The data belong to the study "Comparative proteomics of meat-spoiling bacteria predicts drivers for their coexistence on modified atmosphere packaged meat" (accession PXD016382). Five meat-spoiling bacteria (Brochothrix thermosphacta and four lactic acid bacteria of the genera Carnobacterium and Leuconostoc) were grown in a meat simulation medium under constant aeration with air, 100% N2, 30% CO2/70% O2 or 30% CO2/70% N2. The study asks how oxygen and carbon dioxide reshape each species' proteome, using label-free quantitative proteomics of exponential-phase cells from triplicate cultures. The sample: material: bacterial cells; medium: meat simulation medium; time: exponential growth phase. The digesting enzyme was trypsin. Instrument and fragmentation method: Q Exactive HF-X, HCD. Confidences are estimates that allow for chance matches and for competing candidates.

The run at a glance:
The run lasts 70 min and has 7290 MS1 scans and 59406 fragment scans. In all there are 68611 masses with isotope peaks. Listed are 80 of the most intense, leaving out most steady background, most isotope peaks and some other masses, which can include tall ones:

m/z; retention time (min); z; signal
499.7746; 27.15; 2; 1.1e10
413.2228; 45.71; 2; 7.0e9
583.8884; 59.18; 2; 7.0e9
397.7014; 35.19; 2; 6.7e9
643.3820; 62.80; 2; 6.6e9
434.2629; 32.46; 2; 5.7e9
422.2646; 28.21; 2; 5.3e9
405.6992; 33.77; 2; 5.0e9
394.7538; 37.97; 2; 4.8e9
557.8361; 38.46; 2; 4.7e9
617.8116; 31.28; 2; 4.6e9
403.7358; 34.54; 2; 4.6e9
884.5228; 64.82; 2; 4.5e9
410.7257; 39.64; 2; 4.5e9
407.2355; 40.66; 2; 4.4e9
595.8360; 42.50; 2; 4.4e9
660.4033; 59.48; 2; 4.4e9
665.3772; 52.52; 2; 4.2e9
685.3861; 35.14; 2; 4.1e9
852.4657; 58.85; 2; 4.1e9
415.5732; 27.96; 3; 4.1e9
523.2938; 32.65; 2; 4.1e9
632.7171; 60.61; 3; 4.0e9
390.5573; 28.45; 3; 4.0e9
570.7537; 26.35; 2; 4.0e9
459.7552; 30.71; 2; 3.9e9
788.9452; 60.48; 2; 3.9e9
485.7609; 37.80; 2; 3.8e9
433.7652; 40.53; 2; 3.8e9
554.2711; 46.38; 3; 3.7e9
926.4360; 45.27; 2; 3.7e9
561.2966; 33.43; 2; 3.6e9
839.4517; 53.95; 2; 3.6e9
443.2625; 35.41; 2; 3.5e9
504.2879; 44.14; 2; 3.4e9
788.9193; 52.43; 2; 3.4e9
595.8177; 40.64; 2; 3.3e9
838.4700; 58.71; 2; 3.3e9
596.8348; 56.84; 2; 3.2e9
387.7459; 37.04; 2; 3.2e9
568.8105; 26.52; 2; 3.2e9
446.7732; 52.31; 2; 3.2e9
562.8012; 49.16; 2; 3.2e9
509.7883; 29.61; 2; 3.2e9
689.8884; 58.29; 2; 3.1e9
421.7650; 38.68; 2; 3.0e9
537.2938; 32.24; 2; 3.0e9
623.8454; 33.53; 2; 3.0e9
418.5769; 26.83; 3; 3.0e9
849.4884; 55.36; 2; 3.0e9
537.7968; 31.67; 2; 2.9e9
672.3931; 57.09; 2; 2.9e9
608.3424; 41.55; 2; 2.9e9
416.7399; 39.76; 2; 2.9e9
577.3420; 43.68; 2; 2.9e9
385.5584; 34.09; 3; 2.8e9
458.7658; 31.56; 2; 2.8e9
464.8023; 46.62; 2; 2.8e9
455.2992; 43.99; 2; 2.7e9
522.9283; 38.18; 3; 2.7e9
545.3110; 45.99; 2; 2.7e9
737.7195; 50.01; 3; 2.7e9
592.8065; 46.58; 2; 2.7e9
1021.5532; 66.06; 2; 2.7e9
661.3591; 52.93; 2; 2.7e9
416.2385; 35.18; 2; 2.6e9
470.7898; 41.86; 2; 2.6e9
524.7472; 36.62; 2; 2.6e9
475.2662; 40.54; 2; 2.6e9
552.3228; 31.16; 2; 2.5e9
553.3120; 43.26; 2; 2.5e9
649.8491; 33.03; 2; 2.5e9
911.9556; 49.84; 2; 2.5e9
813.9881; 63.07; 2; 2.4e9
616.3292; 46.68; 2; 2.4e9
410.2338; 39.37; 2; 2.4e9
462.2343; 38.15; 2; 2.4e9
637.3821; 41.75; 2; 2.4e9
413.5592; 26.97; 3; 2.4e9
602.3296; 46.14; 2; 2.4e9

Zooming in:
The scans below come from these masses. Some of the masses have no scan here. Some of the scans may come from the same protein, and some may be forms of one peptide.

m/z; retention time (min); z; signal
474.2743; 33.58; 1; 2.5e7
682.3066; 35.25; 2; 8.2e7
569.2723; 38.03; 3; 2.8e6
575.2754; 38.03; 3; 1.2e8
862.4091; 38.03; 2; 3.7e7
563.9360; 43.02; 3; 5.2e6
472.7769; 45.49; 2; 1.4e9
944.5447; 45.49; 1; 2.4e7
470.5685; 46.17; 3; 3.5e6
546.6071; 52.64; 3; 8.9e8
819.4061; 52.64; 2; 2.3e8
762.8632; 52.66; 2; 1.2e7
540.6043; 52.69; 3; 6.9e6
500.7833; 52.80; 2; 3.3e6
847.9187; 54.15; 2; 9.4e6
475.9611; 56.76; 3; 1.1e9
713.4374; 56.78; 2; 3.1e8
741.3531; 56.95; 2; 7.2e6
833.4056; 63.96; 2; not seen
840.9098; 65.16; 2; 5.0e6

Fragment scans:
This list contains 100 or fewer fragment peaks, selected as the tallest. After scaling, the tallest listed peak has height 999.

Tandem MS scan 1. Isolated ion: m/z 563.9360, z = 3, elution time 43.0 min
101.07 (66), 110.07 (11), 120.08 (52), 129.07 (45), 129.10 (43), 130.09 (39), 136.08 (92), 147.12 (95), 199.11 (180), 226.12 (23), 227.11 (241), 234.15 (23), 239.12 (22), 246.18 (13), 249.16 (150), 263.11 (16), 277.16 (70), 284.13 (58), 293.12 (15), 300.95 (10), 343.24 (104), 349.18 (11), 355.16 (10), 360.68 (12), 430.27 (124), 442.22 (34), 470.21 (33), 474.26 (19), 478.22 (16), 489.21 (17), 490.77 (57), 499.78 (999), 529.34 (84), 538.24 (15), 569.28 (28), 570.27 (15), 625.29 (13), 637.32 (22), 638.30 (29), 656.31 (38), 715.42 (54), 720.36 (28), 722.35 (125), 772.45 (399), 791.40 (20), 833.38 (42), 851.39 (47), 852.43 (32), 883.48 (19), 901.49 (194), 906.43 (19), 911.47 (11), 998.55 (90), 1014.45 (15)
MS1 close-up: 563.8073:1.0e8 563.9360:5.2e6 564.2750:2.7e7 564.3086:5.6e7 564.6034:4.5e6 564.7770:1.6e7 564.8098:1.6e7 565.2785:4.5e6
Peak assignments: 474.26 = y4; 720.36 = y6; 360.68 = y6²⁺; 791.40 = y7; 906.43 = y8; 239.12 = b2; 538.24 = b5; 637.32 = b6; 101.07 = Q immonium; 110.07 = H immonium; 120.08 = F immonium; 136.08 = Y immonium
Sequence: THNQGVFDAYT[-18.0106]PAMR
Chance of being right: 40%
Runners-up: none

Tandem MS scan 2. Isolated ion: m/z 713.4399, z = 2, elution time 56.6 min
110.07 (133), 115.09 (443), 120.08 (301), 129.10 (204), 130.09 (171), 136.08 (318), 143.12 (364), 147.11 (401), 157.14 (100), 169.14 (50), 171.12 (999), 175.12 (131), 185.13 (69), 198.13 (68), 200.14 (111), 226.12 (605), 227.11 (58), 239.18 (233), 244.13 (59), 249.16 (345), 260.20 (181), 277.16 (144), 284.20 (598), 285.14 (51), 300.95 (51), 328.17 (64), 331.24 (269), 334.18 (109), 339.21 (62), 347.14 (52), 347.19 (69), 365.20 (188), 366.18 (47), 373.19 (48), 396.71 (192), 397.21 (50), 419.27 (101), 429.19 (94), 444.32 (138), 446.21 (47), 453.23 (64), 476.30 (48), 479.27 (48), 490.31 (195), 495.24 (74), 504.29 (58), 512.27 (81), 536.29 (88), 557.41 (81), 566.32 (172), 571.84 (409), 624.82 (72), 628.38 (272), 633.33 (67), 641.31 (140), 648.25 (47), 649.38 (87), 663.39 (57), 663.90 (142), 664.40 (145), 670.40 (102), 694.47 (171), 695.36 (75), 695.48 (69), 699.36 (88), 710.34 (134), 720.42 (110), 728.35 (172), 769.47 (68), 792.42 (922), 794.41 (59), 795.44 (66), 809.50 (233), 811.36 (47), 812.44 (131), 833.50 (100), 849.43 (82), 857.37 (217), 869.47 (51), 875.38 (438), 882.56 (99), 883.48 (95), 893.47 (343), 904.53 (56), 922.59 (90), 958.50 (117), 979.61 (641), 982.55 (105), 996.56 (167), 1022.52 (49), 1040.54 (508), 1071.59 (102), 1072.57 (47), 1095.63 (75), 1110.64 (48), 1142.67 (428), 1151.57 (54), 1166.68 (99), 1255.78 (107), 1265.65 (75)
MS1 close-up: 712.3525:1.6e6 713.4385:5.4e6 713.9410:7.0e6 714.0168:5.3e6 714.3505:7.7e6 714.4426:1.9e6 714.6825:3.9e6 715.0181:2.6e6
Peak assignments: 147.11 = y1; 260.20 = y2; 331.24 = y3; 444.32 = y4; 557.41 = y5; 694.47 = y6; 809.50 = y7; 922.59 = y8; 979.61 = y9; 490.31 = y9²⁺; 1142.67 = y10; 571.84 = y10²⁺; 628.38 = y11²⁺; 663.90 = y12²⁺; 171.12 = b2; 284.20 = b3; 504.29 = b5; 869.47 = b8; 982.55 = b9; 1095.63 = b10; 1166.68 = b11; 129.10 = y1-H2O; 130.09 = y1-NH3; 143.12 = a2; 476.30 = a5; 334.18 = internal LYG; 366.18 = internal IDH; 479.27 = internal IDHL; 110.07 = H immonium; 136.08 = Y immonium; 664.40 = y12²⁺ 13C
Sequence: VALYGIDHLIALK
Chance of being right: 99%
Runners-up: none
Probable co-eluting peptide: NLHFESM[+15.9949]PQFTPELFMR, 3+, precursor 714.01. Ions: 175.12 = y1; 365.20 = b3; 453.23 = y3; 512.27 = b4; 566.32 = y4; 641.31 = b5; 728.35 = b6; 792.42 = y6; 875.38 = b7; 893.47 = y7; 1040.54 = y8; 1265.65 = y10

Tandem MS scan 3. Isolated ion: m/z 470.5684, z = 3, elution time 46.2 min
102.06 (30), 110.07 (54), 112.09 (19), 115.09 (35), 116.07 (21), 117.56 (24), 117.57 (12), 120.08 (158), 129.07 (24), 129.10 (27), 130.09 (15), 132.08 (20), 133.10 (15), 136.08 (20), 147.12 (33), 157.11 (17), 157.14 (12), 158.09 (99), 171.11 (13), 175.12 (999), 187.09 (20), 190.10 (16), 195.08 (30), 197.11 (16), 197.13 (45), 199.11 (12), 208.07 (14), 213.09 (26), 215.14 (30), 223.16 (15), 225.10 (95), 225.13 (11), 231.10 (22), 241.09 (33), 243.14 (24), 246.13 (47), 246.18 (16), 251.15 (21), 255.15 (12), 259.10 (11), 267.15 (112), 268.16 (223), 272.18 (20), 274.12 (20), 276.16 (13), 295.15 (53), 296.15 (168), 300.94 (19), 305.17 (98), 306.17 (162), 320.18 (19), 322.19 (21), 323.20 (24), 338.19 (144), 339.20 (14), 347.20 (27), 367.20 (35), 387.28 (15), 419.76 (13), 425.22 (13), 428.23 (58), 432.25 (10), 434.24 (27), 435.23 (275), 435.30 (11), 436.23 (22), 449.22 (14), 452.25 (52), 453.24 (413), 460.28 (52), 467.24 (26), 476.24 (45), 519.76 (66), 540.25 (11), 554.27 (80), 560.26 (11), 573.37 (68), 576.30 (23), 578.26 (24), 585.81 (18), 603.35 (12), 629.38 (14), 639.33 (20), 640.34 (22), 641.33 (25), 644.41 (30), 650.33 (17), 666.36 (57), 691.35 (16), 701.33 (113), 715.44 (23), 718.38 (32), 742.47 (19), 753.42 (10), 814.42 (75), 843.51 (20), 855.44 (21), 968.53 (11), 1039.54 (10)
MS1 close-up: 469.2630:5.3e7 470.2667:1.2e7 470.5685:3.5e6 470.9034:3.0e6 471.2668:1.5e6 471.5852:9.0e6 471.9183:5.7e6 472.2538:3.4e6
Peak assignments: 175.12 = y1; 338.19 = y2; 554.27 = y4; 701.33 = y5; 814.42 = y6; 476.24 = y7²⁺; 519.76 = y8²⁺; 576.30 = y9²⁺; 259.10 = b2; 157.11 = y1-H2O; 158.09 = y1-NH3; 320.18 = y2-H2O; 449.22 = y3-H2O; 467.24 = y7-H2O²⁺; 241.09 = b2-H2O; 578.26 = b5-H2O; 691.35 = b6-H2O; 102.06 = a1; 231.10 = a2; 110.07 = H immonium; 112.09 = R-NH3 immonium; 120.08 = F immonium; 136.08 = Y immonium
Sequence: EEISHIFSEYR
Chance of being right: 99%
Runners-up: none

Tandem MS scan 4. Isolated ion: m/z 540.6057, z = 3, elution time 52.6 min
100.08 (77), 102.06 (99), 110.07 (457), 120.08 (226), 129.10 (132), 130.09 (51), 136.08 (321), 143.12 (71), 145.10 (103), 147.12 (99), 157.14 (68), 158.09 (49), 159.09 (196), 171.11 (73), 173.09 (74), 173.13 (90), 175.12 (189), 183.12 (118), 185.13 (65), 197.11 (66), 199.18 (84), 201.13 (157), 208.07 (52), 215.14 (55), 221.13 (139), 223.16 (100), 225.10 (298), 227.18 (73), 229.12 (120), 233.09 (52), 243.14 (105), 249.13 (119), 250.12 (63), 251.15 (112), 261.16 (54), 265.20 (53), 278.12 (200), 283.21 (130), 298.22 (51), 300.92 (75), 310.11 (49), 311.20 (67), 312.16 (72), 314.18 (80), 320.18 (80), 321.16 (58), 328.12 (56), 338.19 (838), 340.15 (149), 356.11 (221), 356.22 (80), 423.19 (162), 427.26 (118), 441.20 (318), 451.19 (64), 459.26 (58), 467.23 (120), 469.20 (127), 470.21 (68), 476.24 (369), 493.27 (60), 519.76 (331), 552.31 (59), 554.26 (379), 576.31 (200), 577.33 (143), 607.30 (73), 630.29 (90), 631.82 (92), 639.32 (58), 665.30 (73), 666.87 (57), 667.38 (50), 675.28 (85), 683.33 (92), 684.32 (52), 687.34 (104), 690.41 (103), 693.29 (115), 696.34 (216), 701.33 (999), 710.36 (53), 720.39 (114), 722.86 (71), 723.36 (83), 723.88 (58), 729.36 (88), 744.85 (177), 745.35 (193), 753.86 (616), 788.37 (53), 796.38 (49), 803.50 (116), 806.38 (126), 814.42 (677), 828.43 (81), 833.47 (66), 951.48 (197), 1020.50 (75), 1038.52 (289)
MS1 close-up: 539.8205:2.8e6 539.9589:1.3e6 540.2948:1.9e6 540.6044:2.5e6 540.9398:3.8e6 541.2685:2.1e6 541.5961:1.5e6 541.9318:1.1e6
Compared with scan 3, the neutral mass is about 210.11 Da heavier. The peaks in common include that scan's y1, y2, y4, y5, y6, y7²⁺, y8²⁺ and y9²⁺. Moved by the same mass: that scan's b2 to 469.20 (b4 here).
Peak assignments: 175.12 = y1; 338.19 = y2; 554.26 = y4; 701.33 = y5; 814.42 = y6; 951.48 = y7; 476.24 = y7²⁺; 1038.52 = y8; 519.76 = y8²⁺; 576.31 = y9²⁺; 631.82 = y10²⁺; 696.34 = y11²⁺; 753.86 = y12²⁺; 229.12 = b2; 469.20 = b4; 806.38 = b7; 158.09 = y1-NH3; 320.18 = y2-H2O; 321.16 = y2-NH3; 683.33 = y5-H2O; 467.23 = y7-H2O²⁺; 1020.50 = y8-H2O; 687.34 = y11-H2O²⁺; 744.85 = y12-H2O²⁺; 340.15 = b3-H2O; 451.19 = b4-H2O; 788.37 = b7-H2O; 201.13 = a2; 441.20 = a4; 197.11 = internal SH-CO; 223.16 = internal HI-CO; 225.10 = internal SH; 251.15 = internal HI; 312.16 = internal E[-18.0106]IS; 356.11 = internal DEE[-18.0106]; 102.06 = E immonium; 110.07 = H immonium; 120.08 = F immonium; 136.08 = Y immonium; 745.35 = y12-H2O²⁺ 13C
Sequence: IDEE[-18.0106]ISHIFSEYR
Chance of being right: 60%
Runners-up: IDE[-18.0106]EISHIFSEYR, probability 30%
The doubt is over which residue is modified.

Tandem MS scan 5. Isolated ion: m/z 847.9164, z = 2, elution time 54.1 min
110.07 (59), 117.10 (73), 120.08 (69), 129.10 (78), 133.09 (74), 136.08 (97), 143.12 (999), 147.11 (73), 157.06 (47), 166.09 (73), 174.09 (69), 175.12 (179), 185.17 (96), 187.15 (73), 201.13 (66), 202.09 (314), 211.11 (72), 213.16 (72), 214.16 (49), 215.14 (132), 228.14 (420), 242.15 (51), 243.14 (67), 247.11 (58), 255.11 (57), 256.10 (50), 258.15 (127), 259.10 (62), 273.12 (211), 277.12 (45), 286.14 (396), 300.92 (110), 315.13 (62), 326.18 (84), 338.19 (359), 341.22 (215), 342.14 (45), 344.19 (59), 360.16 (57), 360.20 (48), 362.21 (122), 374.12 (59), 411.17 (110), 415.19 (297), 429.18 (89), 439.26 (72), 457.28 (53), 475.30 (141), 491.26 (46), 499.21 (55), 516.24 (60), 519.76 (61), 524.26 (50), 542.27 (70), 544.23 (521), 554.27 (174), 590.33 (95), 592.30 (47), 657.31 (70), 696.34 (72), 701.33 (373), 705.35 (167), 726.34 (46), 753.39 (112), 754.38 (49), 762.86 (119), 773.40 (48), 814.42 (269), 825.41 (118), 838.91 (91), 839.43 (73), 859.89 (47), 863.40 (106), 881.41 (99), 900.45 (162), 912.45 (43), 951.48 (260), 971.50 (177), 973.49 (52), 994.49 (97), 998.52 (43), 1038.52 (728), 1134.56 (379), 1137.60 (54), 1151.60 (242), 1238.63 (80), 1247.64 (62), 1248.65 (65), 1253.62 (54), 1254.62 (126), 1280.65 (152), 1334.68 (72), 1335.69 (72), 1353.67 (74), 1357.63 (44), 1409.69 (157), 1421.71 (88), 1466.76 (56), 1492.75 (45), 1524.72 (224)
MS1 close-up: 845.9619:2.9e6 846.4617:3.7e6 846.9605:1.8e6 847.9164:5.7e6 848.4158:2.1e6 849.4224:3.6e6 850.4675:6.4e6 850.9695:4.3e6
Compared with scan 3, this peptide measures about 285.13 Da heavier. Recurring here: that scan's y1, y2, y4, y5, y6 and y8²⁺. Moved by the same mass: that scan's b2 to 544.23 (b4 here).
Peak assignments: 175.12 = y1; 338.19 = y2; 554.27 = y4; 701.33 = y5; 814.42 = y6; 951.48 = y7; 1038.52 = y8; 519.76 = y8²⁺; 1151.60 = y9; 1280.65 = y10; 1409.69 = y11; 705.35 = y11²⁺; 1524.72 = y12; 762.86 = y12²⁺; 286.14 = b2; 415.19 = b3; 544.23 = b4; 657.31 = b5; 881.41 = b7; 994.49 = b8; 1357.63 = b11; 1134.56 = y9-NH3; 696.34 = y11-H2O²⁺; 726.34 = b6-H2O; 863.40 = b7-H2O; 143.12 = a1; 258.15 = a2; 516.24 = a4; 838.91 = precursor-H2O²⁺; 201.13 = internal IS; 215.14 = internal EI-CO; 243.14 = internal EI; 259.10 = internal EE; 374.12 = internal DEE; 110.07 = H immonium; 120.08 = F immonium; 136.08 = Y immonium
Sequence: [+57.0215]-IDEEISHIFSEYR
Chance of being right: 85%
Runners-up: none

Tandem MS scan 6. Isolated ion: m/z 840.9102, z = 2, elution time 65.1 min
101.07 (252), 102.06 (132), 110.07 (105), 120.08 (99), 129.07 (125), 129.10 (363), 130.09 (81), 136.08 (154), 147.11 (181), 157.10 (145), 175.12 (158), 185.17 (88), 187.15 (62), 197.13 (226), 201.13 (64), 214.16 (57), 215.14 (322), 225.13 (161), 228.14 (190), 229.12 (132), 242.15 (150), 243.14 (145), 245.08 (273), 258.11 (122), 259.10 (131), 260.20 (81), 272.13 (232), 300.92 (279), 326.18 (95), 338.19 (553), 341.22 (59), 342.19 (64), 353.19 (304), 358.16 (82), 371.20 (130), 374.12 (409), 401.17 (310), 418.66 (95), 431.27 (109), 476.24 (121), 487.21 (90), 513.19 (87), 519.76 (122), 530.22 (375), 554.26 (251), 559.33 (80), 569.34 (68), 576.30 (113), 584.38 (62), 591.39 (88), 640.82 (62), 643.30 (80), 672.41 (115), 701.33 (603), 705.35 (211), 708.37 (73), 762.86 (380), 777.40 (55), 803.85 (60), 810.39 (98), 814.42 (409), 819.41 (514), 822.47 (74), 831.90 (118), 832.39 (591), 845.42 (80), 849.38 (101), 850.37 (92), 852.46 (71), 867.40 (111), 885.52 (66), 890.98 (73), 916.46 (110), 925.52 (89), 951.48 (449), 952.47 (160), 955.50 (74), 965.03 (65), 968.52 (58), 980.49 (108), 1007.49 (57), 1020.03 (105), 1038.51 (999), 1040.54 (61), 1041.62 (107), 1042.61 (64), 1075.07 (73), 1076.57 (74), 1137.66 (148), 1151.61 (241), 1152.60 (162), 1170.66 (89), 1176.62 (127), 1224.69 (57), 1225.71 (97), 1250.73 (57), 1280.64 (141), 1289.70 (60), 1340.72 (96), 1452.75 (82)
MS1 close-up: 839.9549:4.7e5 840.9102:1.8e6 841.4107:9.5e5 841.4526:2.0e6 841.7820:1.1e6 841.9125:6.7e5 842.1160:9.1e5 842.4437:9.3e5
Compared with scan 5, this peptide measures about 14.01 Da lighter. Recurring here: scan 5's y6, y7, y8, y8²⁺, y9, y10, y11²⁺ and y12²⁺. Moved by the same mass: that scan's b2 to 272.13, b3 to 401.17, b4 to 530.22, b5 to 643.30, b7 to 867.40.
Peak assignments: 175.12 = y1; 338.19 = y2; 554.26 = y4; 701.33 = y5; 814.42 = y6; 951.48 = y7; 476.24 = y7²⁺; 1038.51 = y8; 519.76 = y8²⁺; 1151.61 = y9; 576.30 = y9²⁺; 1280.64 = y10; 640.82 = y10²⁺; 705.35 = y11²⁺; 762.86 = y12²⁺; 157.10 = b1; 272.13 = b2; 401.17 = b3; 530.22 = b4; 643.30 = b5; 867.40 = b7; 980.49 = b8; 849.38 = b7-H2O; 129.10 = a1; 831.90 = precursor-H2O²⁺; 832.39 = precursor-NH3²⁺; 201.13 = internal IS; 215.14 = internal EI-CO; 225.13 = internal EI-H2O; 243.14 = internal EI; 245.08 = internal DE; 259.10 = internal EE; 374.12 = internal DEE; 102.06 = E immonium; 110.07 = H immonium; 120.08 = F immonium; 136.08 = Y immonium
Sequence: [+43.0058]-IDEEISHIFSEYR
Chance of being right: 85%
Runners-up: none

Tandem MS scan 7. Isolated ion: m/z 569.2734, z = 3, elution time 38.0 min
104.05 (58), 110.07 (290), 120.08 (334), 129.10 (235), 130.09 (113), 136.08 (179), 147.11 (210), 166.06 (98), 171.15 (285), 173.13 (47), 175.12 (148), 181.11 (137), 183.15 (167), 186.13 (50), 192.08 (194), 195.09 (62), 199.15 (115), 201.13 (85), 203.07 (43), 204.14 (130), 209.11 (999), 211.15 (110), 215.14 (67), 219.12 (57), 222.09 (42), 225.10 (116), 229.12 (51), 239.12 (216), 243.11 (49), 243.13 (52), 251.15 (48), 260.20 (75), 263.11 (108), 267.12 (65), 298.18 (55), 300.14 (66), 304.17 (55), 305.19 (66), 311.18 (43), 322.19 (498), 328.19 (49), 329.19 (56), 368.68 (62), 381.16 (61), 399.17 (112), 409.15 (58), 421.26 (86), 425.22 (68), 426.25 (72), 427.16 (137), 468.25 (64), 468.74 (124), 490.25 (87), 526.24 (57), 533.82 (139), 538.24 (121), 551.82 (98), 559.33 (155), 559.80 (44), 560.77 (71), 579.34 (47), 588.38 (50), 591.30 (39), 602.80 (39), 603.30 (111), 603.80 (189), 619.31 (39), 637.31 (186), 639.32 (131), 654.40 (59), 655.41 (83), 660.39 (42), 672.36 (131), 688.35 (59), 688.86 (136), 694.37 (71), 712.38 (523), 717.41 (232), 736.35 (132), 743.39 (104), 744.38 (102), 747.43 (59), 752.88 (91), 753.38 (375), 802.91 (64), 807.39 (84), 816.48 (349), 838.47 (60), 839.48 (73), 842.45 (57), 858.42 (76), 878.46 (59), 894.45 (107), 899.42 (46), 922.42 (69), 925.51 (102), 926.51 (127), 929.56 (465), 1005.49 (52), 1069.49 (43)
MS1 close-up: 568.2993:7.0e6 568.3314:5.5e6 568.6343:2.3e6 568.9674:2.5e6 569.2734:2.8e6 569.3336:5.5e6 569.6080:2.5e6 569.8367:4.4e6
Peak assignments: 175.12 = y1; 490.25 = y4; 736.35 = y6; 368.68 = y6²⁺; 807.39 = y7; 922.42 = y8; 1069.49 = y9; 239.12 = b2; 538.24 = b5; 637.31 = b6; 899.42 = b8; 329.19 = y3-CH4SO; 426.25 = y4-CH4SO; 672.36 = y6-CH4SO; 743.39 = y7-CH4SO; 858.42 = y8-CH4SO; 1005.49 = y9-CH4SO; 526.24 = y9-H2O²⁺; 619.31 = b6-H2O; 104.05 = M immonium; 110.07 = H immonium; 120.08 = F immonium; 136.08 = Y immonium
Sequence: THNQGVFDAYT[-18.0106]PAM[+15.9949]R
Chance of being right: 70%
Runners-up: none

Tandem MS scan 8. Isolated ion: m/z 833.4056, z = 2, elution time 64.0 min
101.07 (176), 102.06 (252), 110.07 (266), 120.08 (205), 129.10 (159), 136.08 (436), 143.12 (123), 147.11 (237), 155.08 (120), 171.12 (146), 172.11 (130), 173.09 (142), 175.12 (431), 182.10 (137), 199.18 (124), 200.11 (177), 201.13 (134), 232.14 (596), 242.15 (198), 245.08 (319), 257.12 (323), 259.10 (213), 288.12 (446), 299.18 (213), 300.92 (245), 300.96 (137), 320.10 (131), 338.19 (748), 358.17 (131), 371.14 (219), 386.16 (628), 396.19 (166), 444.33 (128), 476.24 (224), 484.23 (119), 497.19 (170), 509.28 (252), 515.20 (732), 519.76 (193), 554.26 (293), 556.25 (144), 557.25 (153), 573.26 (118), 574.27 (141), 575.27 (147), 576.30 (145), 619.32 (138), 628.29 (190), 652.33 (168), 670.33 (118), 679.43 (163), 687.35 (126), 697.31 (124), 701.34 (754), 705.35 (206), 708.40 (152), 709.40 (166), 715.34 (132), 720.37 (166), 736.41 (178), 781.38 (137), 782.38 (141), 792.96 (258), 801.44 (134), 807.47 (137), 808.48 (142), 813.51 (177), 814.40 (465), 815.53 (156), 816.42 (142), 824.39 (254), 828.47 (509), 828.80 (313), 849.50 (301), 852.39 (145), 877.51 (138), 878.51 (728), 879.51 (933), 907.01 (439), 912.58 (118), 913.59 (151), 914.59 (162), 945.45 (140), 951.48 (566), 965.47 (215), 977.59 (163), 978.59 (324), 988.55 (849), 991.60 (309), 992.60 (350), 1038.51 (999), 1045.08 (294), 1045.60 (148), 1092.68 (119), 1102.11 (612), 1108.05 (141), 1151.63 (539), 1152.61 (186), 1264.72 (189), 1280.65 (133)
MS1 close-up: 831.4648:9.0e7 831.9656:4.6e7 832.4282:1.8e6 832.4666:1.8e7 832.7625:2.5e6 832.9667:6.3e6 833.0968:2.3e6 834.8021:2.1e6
Compared with scan 5, this peptide measures about 29.02 Da lighter. The peaks in common include scan 5's y2, y4, y5, y7, y8, y8²⁺, y10 and y11²⁺. Shifted by that mass: scan 5's b2 to 257.12, b3 to 386.16, b4 to 515.20, b5 to 628.29, b7 to 852.39.
Peak assignments: 175.12 = y1; 338.19 = y2; 554.26 = y4; 701.34 = y5; 951.48 = y7; 476.24 = y7²⁺; 1038.51 = y8; 519.76 = y8²⁺; 576.30 = y9²⁺; 1280.65 = y10; 705.35 = y11²⁺; 257.12 = b2; 386.16 = b3; 515.20 = b4; 628.29 = b5; 852.39 = b7; 965.47 = b8; 497.19 = b4-H2O; 697.31 = b6-H2O; 358.17 = a3; 824.39 = precursor-H2O²⁺; 102.06 = E immonium; 110.07 = H immonium; 120.08 = F immonium; 136.08 = Y immonium
Sequence: [+27.9949]-IDEEISHIFSEYR
Chance of being right: 85%
Runners-up: none

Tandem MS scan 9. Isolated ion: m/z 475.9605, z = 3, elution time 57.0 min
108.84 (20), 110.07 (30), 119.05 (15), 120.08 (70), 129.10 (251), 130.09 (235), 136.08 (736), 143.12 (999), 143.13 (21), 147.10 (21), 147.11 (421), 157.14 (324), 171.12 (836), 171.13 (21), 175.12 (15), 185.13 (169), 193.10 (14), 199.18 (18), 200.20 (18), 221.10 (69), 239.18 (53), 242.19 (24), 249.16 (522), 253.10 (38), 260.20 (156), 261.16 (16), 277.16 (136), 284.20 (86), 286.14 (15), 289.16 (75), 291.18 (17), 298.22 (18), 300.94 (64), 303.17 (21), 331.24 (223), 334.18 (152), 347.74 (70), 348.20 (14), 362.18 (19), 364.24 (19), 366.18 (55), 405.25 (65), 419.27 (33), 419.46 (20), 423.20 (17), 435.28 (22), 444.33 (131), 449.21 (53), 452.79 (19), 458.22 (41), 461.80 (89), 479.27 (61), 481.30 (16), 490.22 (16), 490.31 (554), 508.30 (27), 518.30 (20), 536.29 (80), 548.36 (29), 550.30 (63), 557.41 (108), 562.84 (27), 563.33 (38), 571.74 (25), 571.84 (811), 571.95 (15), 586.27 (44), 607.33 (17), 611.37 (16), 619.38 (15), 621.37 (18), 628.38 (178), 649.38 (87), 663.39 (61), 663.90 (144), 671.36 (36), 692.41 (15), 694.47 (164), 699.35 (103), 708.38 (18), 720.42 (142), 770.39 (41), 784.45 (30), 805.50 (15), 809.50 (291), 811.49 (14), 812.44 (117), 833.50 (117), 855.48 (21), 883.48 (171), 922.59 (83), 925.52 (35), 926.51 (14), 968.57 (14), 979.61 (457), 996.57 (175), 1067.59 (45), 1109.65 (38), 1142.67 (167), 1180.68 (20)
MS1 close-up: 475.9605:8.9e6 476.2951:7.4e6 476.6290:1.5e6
Same neutral mass as scan 2, in a different charge state and at about the same time. Recurring here: that scan's y7, y8, y9, y9²⁺, y10, y10²⁺, y11²⁺ and y12²⁺.
Peak assignments: 147.11 = y1; 260.20 = y2; 331.24 = y3; 444.33 = y4; 557.41 = y5; 694.47 = y6; 347.74 = y6²⁺; 809.50 = y7; 405.25 = y7²⁺; 922.59 = y8; 461.80 = y8²⁺; 979.61 = y9; 490.31 = y9²⁺; 1142.67 = y10; 571.84 = y10²⁺; 628.38 = y11²⁺; 663.90 = y12²⁺; 171.12 = b2; 284.20 = b3; 129.10 = y1-H2O; 130.09 = y1-NH3; 242.19 = y2-H2O; 452.79 = y8-H2O²⁺; 481.30 = y9-H2O²⁺; 562.84 = y10-H2O²⁺; 619.38 = y11-H2O²⁺; 143.12 = a2; 157.14 = internal AL-CO; 185.13 = internal AL; 193.10 = internal YG-CO; 221.10 = internal YG; 249.16 = internal LY-CO; 253.10 = internal DH; 277.16 = internal LY; 286.14 = internal GID; 298.22 = internal LIA; 334.18 = internal LYG; 348.20 = internal ALY; 364.24 = internal HLI; 366.18 = internal IDH; 423.20 = internal GIDH; 435.28 = internal HLIA; 449.21 = internal YGID; 479.27 = internal IDHL; 110.07 = H immonium; 136.08 = Y immonium
Sequence: VALYGIDHLIALK
Chance of being right: 99%
Runners-up: none

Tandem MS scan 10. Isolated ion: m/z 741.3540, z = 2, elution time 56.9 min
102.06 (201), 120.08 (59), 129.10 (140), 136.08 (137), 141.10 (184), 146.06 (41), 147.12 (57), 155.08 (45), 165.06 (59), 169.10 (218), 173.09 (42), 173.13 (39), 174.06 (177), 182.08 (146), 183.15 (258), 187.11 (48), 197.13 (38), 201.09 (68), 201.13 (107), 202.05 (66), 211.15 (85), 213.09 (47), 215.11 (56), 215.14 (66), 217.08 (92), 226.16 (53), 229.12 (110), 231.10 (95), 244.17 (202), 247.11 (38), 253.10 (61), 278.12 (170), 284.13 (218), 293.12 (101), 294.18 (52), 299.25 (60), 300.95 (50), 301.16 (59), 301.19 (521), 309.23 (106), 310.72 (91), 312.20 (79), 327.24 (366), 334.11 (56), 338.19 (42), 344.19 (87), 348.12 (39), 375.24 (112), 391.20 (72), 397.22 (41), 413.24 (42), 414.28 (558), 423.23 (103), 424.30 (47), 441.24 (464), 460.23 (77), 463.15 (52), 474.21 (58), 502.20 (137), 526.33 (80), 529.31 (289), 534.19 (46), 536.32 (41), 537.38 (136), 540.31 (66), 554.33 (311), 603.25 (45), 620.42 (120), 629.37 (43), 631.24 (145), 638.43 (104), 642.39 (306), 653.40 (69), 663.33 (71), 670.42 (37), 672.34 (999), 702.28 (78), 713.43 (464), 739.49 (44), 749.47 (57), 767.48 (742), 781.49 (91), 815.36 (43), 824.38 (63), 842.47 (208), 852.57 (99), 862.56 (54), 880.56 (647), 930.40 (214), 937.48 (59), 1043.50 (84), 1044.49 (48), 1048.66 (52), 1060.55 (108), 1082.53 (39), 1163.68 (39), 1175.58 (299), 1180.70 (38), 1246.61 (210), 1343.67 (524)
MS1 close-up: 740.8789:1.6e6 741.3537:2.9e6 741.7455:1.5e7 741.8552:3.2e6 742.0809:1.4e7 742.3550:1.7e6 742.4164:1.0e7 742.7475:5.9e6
Peak assignments: no assignments
Sequence: none found

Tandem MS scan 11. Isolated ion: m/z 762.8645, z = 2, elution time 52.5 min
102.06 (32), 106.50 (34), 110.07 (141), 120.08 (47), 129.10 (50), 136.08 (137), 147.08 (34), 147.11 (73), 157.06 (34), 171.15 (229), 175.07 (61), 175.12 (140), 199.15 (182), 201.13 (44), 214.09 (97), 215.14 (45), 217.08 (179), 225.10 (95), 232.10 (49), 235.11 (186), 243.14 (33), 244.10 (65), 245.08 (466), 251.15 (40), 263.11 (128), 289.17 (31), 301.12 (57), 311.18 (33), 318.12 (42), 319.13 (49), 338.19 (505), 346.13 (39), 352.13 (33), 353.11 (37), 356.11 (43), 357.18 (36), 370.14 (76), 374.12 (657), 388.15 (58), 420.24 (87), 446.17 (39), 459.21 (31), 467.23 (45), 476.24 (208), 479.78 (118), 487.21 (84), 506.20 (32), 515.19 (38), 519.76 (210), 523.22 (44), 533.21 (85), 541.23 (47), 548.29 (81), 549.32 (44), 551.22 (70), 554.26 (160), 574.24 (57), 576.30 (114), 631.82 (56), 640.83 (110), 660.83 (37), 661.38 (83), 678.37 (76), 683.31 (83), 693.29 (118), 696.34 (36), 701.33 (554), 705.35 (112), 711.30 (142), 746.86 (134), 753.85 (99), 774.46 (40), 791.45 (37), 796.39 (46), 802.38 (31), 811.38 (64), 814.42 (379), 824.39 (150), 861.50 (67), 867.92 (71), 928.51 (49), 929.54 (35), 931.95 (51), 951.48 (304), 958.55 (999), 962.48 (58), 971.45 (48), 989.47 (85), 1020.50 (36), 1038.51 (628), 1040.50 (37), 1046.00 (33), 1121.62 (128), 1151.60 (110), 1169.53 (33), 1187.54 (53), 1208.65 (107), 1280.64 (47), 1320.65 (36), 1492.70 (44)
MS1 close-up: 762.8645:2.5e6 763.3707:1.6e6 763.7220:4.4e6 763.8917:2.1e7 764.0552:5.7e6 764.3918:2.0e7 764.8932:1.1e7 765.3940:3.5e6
Relative to scan 3, the neutral mass is about 115.03 Da heavier. Shared peaks include that scan's y1, y2, y4, y5, y6, y7²⁺, y8²⁺ and y9²⁺. Shifted by that mass: that scan's b2 to 374.12 (b3 here).
Peak assignments: 175.12 = y1; 338.19 = y2; 467.23 = y3; 554.26 = y4; 701.33 = y5; 814.42 = y6; 951.48 = y7; 476.24 = y7²⁺; 1038.51 = y8; 519.76 = y8²⁺; 1151.60 = y9; 576.30 = y9²⁺; 1280.64 = y10; 640.83 = y10²⁺; 705.35 = y11²⁺; 245.08 = b2; 374.12 = b3; 487.21 = b4; 574.24 = b5; 711.30 = b6; 824.39 = b7; 971.45 = b8; 1187.54 = b10; 1020.50 = y8-H2O; 631.82 = y10-H2O²⁺; 696.34 = y11-H2O²⁺; 356.11 = b3-H2O; 693.29 = b6-H2O; 1169.53 = b10-H2O; 217.08 = a2; 346.13 = a3; 459.21 = a4; 683.31 = a6; 796.39 = a7; 753.85 = precursor-H2O²⁺; 201.13 = internal IS; 215.14 = internal EI-CO; 225.10 = internal SH; 235.11 = internal FS; 243.14 = internal EI; 251.15 = internal HI; 102.06 = E immonium; 110.07 = H immonium; 120.08 = F immonium; 136.08 = Y immonium
Sequence: DEEISHIFSEYR
Chance of being right: 99%
Runners-up: none

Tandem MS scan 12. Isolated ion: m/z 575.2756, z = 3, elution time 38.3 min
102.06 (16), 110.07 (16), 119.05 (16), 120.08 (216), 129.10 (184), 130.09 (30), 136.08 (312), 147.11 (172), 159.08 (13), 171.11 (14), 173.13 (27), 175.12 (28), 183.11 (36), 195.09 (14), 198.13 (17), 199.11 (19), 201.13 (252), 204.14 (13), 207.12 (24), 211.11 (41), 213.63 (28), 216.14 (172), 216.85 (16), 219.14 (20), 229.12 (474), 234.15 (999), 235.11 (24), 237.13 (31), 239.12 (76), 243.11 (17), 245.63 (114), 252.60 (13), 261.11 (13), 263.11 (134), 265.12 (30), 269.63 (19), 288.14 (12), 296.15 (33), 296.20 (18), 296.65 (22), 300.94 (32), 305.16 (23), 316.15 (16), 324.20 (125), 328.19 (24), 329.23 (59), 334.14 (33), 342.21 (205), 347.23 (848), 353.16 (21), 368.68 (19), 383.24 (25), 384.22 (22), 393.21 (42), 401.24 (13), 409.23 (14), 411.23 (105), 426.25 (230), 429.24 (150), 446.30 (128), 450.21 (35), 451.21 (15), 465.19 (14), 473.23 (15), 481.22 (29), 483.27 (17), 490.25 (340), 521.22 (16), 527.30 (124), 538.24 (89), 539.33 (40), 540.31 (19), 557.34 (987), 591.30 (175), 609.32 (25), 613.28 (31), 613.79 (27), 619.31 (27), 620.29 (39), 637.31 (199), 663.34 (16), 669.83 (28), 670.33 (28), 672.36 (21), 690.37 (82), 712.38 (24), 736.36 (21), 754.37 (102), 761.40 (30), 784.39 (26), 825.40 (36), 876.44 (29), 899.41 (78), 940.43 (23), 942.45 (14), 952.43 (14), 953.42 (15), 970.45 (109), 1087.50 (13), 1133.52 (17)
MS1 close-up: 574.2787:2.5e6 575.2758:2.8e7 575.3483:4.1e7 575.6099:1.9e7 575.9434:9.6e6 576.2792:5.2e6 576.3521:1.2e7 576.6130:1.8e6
Peak assignments: 175.12 = y1; 490.25 = y4; 245.63 = y4²⁺; 591.30 = y5; 296.15 = y5²⁺; 754.37 = y6; 825.40 = y7; 940.43 = y8; 1087.50 = y9; 239.12 = b2; 353.16 = b3; 481.22 = b4; 538.24 = b5; 269.63 = b5²⁺; 637.31 = b6; 899.41 = b8; 450.21 = b8²⁺; 970.45 = b9; 1133.52 = b10; 426.25 = y4-CH4SO; 473.23 = y4-NH3; 213.63 = y4-CH4SO²⁺; 527.30 = y5-CH4SO; 690.37 = y6-CH4SO; 736.36 = y6-H2O; 368.68 = y6-H2O²⁺; 761.40 = y7-CH4SO; 876.44 = y8-CH4SO; 613.79 = y11-NH3²⁺; 521.22 = b5-NH3; 261.11 = b5-NH3²⁺; 620.29 = b6-NH3; 952.43 = b9-H2O; 953.42 = b9-NH3; 609.32 = a6; 334.14 = internal FDA; 110.07 = H immonium; 120.08 = F immonium; 136.08 = Y immonium
Sequence: THNQGVFDAYTPAM[+15.9949]R
Chance of being right: 99%
Runners-up: none

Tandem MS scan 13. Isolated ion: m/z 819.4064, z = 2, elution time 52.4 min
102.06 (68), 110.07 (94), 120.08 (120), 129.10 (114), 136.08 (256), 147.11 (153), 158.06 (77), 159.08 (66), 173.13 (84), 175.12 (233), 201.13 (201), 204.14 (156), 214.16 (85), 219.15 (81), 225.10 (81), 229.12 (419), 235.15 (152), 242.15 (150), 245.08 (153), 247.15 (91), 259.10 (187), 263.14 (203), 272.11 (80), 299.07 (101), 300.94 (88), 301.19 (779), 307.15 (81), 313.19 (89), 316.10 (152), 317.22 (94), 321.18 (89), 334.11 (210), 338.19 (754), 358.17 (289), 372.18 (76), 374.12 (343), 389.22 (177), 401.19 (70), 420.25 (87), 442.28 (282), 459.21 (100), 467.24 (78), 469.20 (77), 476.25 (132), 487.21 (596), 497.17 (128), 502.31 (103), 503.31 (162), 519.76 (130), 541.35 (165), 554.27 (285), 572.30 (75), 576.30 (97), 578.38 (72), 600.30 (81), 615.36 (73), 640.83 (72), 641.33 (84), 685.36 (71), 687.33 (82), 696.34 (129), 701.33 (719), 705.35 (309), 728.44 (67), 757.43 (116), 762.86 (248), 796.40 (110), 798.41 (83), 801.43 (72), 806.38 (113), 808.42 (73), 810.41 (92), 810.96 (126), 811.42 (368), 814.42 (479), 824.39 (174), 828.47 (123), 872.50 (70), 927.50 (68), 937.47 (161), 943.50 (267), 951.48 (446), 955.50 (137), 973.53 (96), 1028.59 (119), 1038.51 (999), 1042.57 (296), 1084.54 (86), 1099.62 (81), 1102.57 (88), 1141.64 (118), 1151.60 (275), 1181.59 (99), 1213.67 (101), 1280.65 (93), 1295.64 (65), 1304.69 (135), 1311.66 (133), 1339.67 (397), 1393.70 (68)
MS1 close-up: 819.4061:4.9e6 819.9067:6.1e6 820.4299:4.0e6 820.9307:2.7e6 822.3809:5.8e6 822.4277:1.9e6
Compared with scan 5, the neutral mass is about 57.02 Da lighter. The peaks in common include scan 5's y6, y7, y8, y8²⁺, y9, y10, y11²⁺ and y12²⁺. Shifted by that mass: that scan's b2 to 229.12, b3 to 358.17, b4 to 487.21, b5 to 600.30, b7 to 824.39.
Peak assignments: 175.12 = y1; 338.19 = y2; 554.27 = y4; 701.33 = y5; 814.42 = y6; 951.48 = y7; 476.25 = y7²⁺; 1038.51 = y8; 519.76 = y8²⁺; 1151.60 = y9; 576.30 = y9²⁺; 1280.65 = y10; 640.83 = y10²⁺; 705.35 = y11²⁺; 762.86 = y12²⁺; 229.12 = b2; 358.17 = b3; 487.21 = b4; 600.30 = b5; 687.33 = b6; 824.39 = b7; 937.47 = b8; 1084.54 = b9; 467.24 = y7-H2O²⁺; 696.34 = y11-H2O²⁺; 469.20 = b4-H2O; 806.38 = b7-H2O; 201.13 = a2; 572.30 = a5; 796.40 = a7; 810.41 = precursor-H2O²⁺; 225.10 = internal SH; 245.08 = internal DE; 259.10 = internal EE; 372.18 = internal EEI; 374.12 = internal DEE; 102.06 = E immonium; 110.07 = H immonium; 120.08 = F immonium; 136.08 = Y immonium; 641.33 = y10²⁺ 13C
Sequence: IDEEISHIFSEYR
Chance of being right: 99%
Runners-up: none

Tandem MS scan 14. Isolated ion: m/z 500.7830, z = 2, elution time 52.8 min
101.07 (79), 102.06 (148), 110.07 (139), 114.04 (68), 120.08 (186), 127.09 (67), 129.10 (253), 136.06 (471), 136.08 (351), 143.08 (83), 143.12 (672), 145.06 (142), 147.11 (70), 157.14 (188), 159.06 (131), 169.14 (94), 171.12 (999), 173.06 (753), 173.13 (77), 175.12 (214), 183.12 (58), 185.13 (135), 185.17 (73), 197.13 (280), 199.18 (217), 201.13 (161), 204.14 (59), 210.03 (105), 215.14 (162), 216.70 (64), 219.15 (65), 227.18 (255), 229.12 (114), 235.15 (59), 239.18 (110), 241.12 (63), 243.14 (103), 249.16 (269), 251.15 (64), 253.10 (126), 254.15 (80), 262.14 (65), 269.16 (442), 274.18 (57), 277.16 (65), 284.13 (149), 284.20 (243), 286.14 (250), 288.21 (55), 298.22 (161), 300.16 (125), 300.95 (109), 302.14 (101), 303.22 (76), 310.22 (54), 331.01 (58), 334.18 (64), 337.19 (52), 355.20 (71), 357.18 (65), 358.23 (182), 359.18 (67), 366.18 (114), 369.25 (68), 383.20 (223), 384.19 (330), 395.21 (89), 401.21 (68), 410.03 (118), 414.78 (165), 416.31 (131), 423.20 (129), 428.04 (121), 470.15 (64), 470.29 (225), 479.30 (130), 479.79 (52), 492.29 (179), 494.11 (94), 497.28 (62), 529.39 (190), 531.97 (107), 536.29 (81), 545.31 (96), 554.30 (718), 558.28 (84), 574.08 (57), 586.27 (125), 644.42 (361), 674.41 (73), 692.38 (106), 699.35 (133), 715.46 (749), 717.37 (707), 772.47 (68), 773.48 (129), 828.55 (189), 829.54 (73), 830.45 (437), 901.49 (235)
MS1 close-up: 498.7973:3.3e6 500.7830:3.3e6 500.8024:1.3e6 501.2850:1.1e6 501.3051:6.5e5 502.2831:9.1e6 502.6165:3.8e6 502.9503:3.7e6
Relative to scan 9, this peptide measures about 425.31 Da lighter. Shared peaks include that scan's b2 and b3. Shifted by that mass: scan 9's y6 to 269.16 (y2 here), y7 to 384.19 (y3 here), y8 to 497.28 (y4 here), y9 to 554.30 (y5 here), y10 to 717.37 (y6 here).
Peak assignments: 269.16 = y2; 384.19 = y3; 497.28 = y4; 554.30 = y5; 717.37 = y6; 359.18 = y6²⁺; 830.45 = y7; 901.49 = y8; 171.12 = b2; 284.20 = b3; 251.15 = y2-H2O; 366.18 = y3-H2O; 536.29 = y5-H2O; 699.35 = y6-H2O; 143.12 = a2; 286.14 = internal GID; 334.18 = internal LYG; 423.20 = internal GIDH; 110.07 = H immonium; 136.08 = Y immonium
Sequence: VALYGIDHL
Chance of being right: 99%
Runners-up: none

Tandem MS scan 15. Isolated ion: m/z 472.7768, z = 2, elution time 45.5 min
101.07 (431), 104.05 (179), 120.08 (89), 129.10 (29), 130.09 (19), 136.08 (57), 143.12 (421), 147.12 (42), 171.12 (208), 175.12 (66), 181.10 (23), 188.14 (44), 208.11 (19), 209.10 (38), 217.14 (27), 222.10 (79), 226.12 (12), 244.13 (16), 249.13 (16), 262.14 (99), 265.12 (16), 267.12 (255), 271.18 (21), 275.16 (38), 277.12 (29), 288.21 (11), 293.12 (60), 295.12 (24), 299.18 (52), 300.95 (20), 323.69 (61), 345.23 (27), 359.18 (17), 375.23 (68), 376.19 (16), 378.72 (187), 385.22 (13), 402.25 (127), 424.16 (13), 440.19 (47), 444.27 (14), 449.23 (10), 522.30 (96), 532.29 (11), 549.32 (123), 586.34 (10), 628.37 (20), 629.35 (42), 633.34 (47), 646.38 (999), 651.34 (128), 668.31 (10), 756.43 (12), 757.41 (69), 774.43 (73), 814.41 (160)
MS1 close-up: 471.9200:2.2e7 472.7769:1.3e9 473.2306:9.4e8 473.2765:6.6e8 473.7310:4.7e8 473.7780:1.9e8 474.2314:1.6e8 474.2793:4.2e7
Peak assignments: 175.12 = y1; 288.21 = y2; 345.23 = y3; 402.25 = y4; 549.32 = y5; 275.16 = y5²⁺; 646.38 = y6; 323.69 = y6²⁺; 774.43 = y7; 444.27 = y8²⁺; 171.12 = b2; 299.18 = b3; 385.22 = y4-NH3; 532.29 = y5-NH3; 629.35 = y6-NH3; 757.41 = y7-NH3; 143.12 = a2; 271.18 = a3; 226.12 = internal QP; 359.18 = internal PFGG; 101.07 = Q immonium; 120.08 = F immonium
Sequence: GLQPFGGIR
Chance of being right: 99%
Runners-up: none
Probable co-eluting peptide: MYEFLDK, 2+, precursor 473.23. Ions: 147.12 = y1; 262.14 = y2; 295.12 = b2; 375.23 = y3; 424.16 = b3; 522.30 = y4; 651.34 = y5; 814.41 = y6

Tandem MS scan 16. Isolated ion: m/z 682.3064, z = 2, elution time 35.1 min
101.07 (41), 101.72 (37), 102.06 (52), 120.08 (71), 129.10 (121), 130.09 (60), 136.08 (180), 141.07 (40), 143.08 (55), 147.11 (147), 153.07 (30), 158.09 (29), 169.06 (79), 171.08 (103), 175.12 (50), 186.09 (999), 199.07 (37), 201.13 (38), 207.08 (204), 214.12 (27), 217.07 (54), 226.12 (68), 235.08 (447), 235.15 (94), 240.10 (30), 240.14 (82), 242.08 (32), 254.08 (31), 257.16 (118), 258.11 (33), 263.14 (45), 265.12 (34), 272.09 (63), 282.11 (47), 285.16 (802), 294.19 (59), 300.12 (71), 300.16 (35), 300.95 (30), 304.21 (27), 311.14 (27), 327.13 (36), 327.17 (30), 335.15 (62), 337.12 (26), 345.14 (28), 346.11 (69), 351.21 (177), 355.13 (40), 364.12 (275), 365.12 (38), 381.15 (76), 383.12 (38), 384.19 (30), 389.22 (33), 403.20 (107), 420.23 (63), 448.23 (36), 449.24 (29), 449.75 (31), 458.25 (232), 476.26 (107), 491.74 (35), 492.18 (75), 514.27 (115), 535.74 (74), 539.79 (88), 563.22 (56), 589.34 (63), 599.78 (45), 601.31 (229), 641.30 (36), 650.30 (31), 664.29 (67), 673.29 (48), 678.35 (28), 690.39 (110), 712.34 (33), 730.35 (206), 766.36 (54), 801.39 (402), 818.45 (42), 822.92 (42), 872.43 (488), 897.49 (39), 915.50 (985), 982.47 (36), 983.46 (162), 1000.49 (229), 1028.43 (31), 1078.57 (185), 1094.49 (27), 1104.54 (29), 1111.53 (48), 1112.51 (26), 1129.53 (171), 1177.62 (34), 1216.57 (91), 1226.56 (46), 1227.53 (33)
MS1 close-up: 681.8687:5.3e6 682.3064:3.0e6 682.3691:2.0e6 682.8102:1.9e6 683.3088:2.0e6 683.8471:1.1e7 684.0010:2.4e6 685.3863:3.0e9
Peak assignments: 147.11 = y1; 294.19 = y2; 351.21 = y3; 514.27 = y4; 601.31 = y5; 730.35 = y6; 801.39 = y7; 872.43 = y8; 1000.49 = y9; 1129.53 = y10; 1216.57 = y11; 235.08 = b2; 364.12 = b3; 492.18 = b4; 563.22 = b5; 129.10 = y1-H2O; 130.09 = y1-NH3; 712.34 = y6-H2O; 982.47 = y9-H2O; 983.46 = y9-NH3; 491.74 = y9-H2O²⁺; 1111.53 = y10-H2O; 1112.51 = y10-NH3; 599.78 = y11-H2O²⁺; 171.08 = b2-CH4SO; 217.07 = b2-H2O; 300.12 = b3-CH4SO; 346.11 = b3-H2O; 207.08 = a2; 650.30 = precursor-CH4SO²⁺; 327.13 = internal SEQ-H2O; 345.14 = internal SEQ; 101.07 = Q immonium; 102.06 = E immonium; 120.08 = F immonium; 136.08 = Y immonium
Sequence: M[+15.9949]SEQAAESYGFK
Chance of being right: 99%
Runners-up: none

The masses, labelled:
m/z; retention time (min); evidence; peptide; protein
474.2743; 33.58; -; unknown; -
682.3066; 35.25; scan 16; M[+15.9949]SEQAAESYGFK; Formate acetyltransferase (A0A291KJ35)
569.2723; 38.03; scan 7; THNQGVFDAYT[-18.0106]PAM[+15.9949]R (uncertain); Formate acetyltransferase (A0A291KJ35), if the peptide is right
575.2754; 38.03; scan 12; THNQGVFDAYTPAM[+15.9949]R; Formate acetyltransferase (A0A291KJ35)
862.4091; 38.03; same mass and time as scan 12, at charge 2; THNQGVFDAYTPAM[+15.9949]R; Formate acetyltransferase (A0A291KJ35)
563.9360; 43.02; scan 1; THNQGVFDAYT[-18.0106]PAMR (only a guess); Formate acetyltransferase (A0A291KJ35), if the peptide is right
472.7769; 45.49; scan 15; GLQPFGGIR; Formate acetyltransferase (A0A291KJ35)
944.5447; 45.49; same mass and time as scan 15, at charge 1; GLQPFGGIR; Formate acetyltransferase (A0A291KJ35)
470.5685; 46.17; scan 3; EEISHIFSEYR; Formate acetyltransferase (A0A291KJ35)
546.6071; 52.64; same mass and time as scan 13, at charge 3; IDEEISHIFSEYR; Formate acetyltransferase (A0A291KJ35)
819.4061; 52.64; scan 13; IDEEISHIFSEYR; Formate acetyltransferase (A0A291KJ35)
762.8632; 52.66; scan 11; DEEISHIFSEYR; Formate acetyltransferase (A0A291KJ35)
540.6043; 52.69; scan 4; IDEE[-18.0106]ISHIFSEYR (site uncertain); Formate acetyltransferase (A0A291KJ35)
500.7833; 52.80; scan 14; VALYGIDHL; Formate acetyltransferase (A0A291KJ35)
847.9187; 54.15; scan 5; [+57.0215]-IDEEISHIFSEYR; Formate acetyltransferase (A0A291KJ35)
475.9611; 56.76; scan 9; VALYGIDHLIALK; Formate acetyltransferase (A0A291KJ35)
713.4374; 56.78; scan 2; VALYGIDHLIALK; Formate acetyltransferase (A0A291KJ35)
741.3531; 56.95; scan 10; unknown; -
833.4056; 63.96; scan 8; [+27.9949]-IDEEISHIFSEYR; Formate acetyltransferase (A0A291KJ35)
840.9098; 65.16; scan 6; [+43.0058]-IDEEISHIFSEYR; Formate acetyltransferase (A0A291KJ35)

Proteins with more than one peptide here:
- Scans 2, 3, 4, 5, 6, 8, 9, 11, 12, 13, 14, 15 and 16: 8 peptides of Formate acetyltransferase (CNY62_04630, A0A291KJ35). These scans cover residues 109-142, 144-158 and 185-197 of its 750 residues. Scans 1 and 7 may belong here too.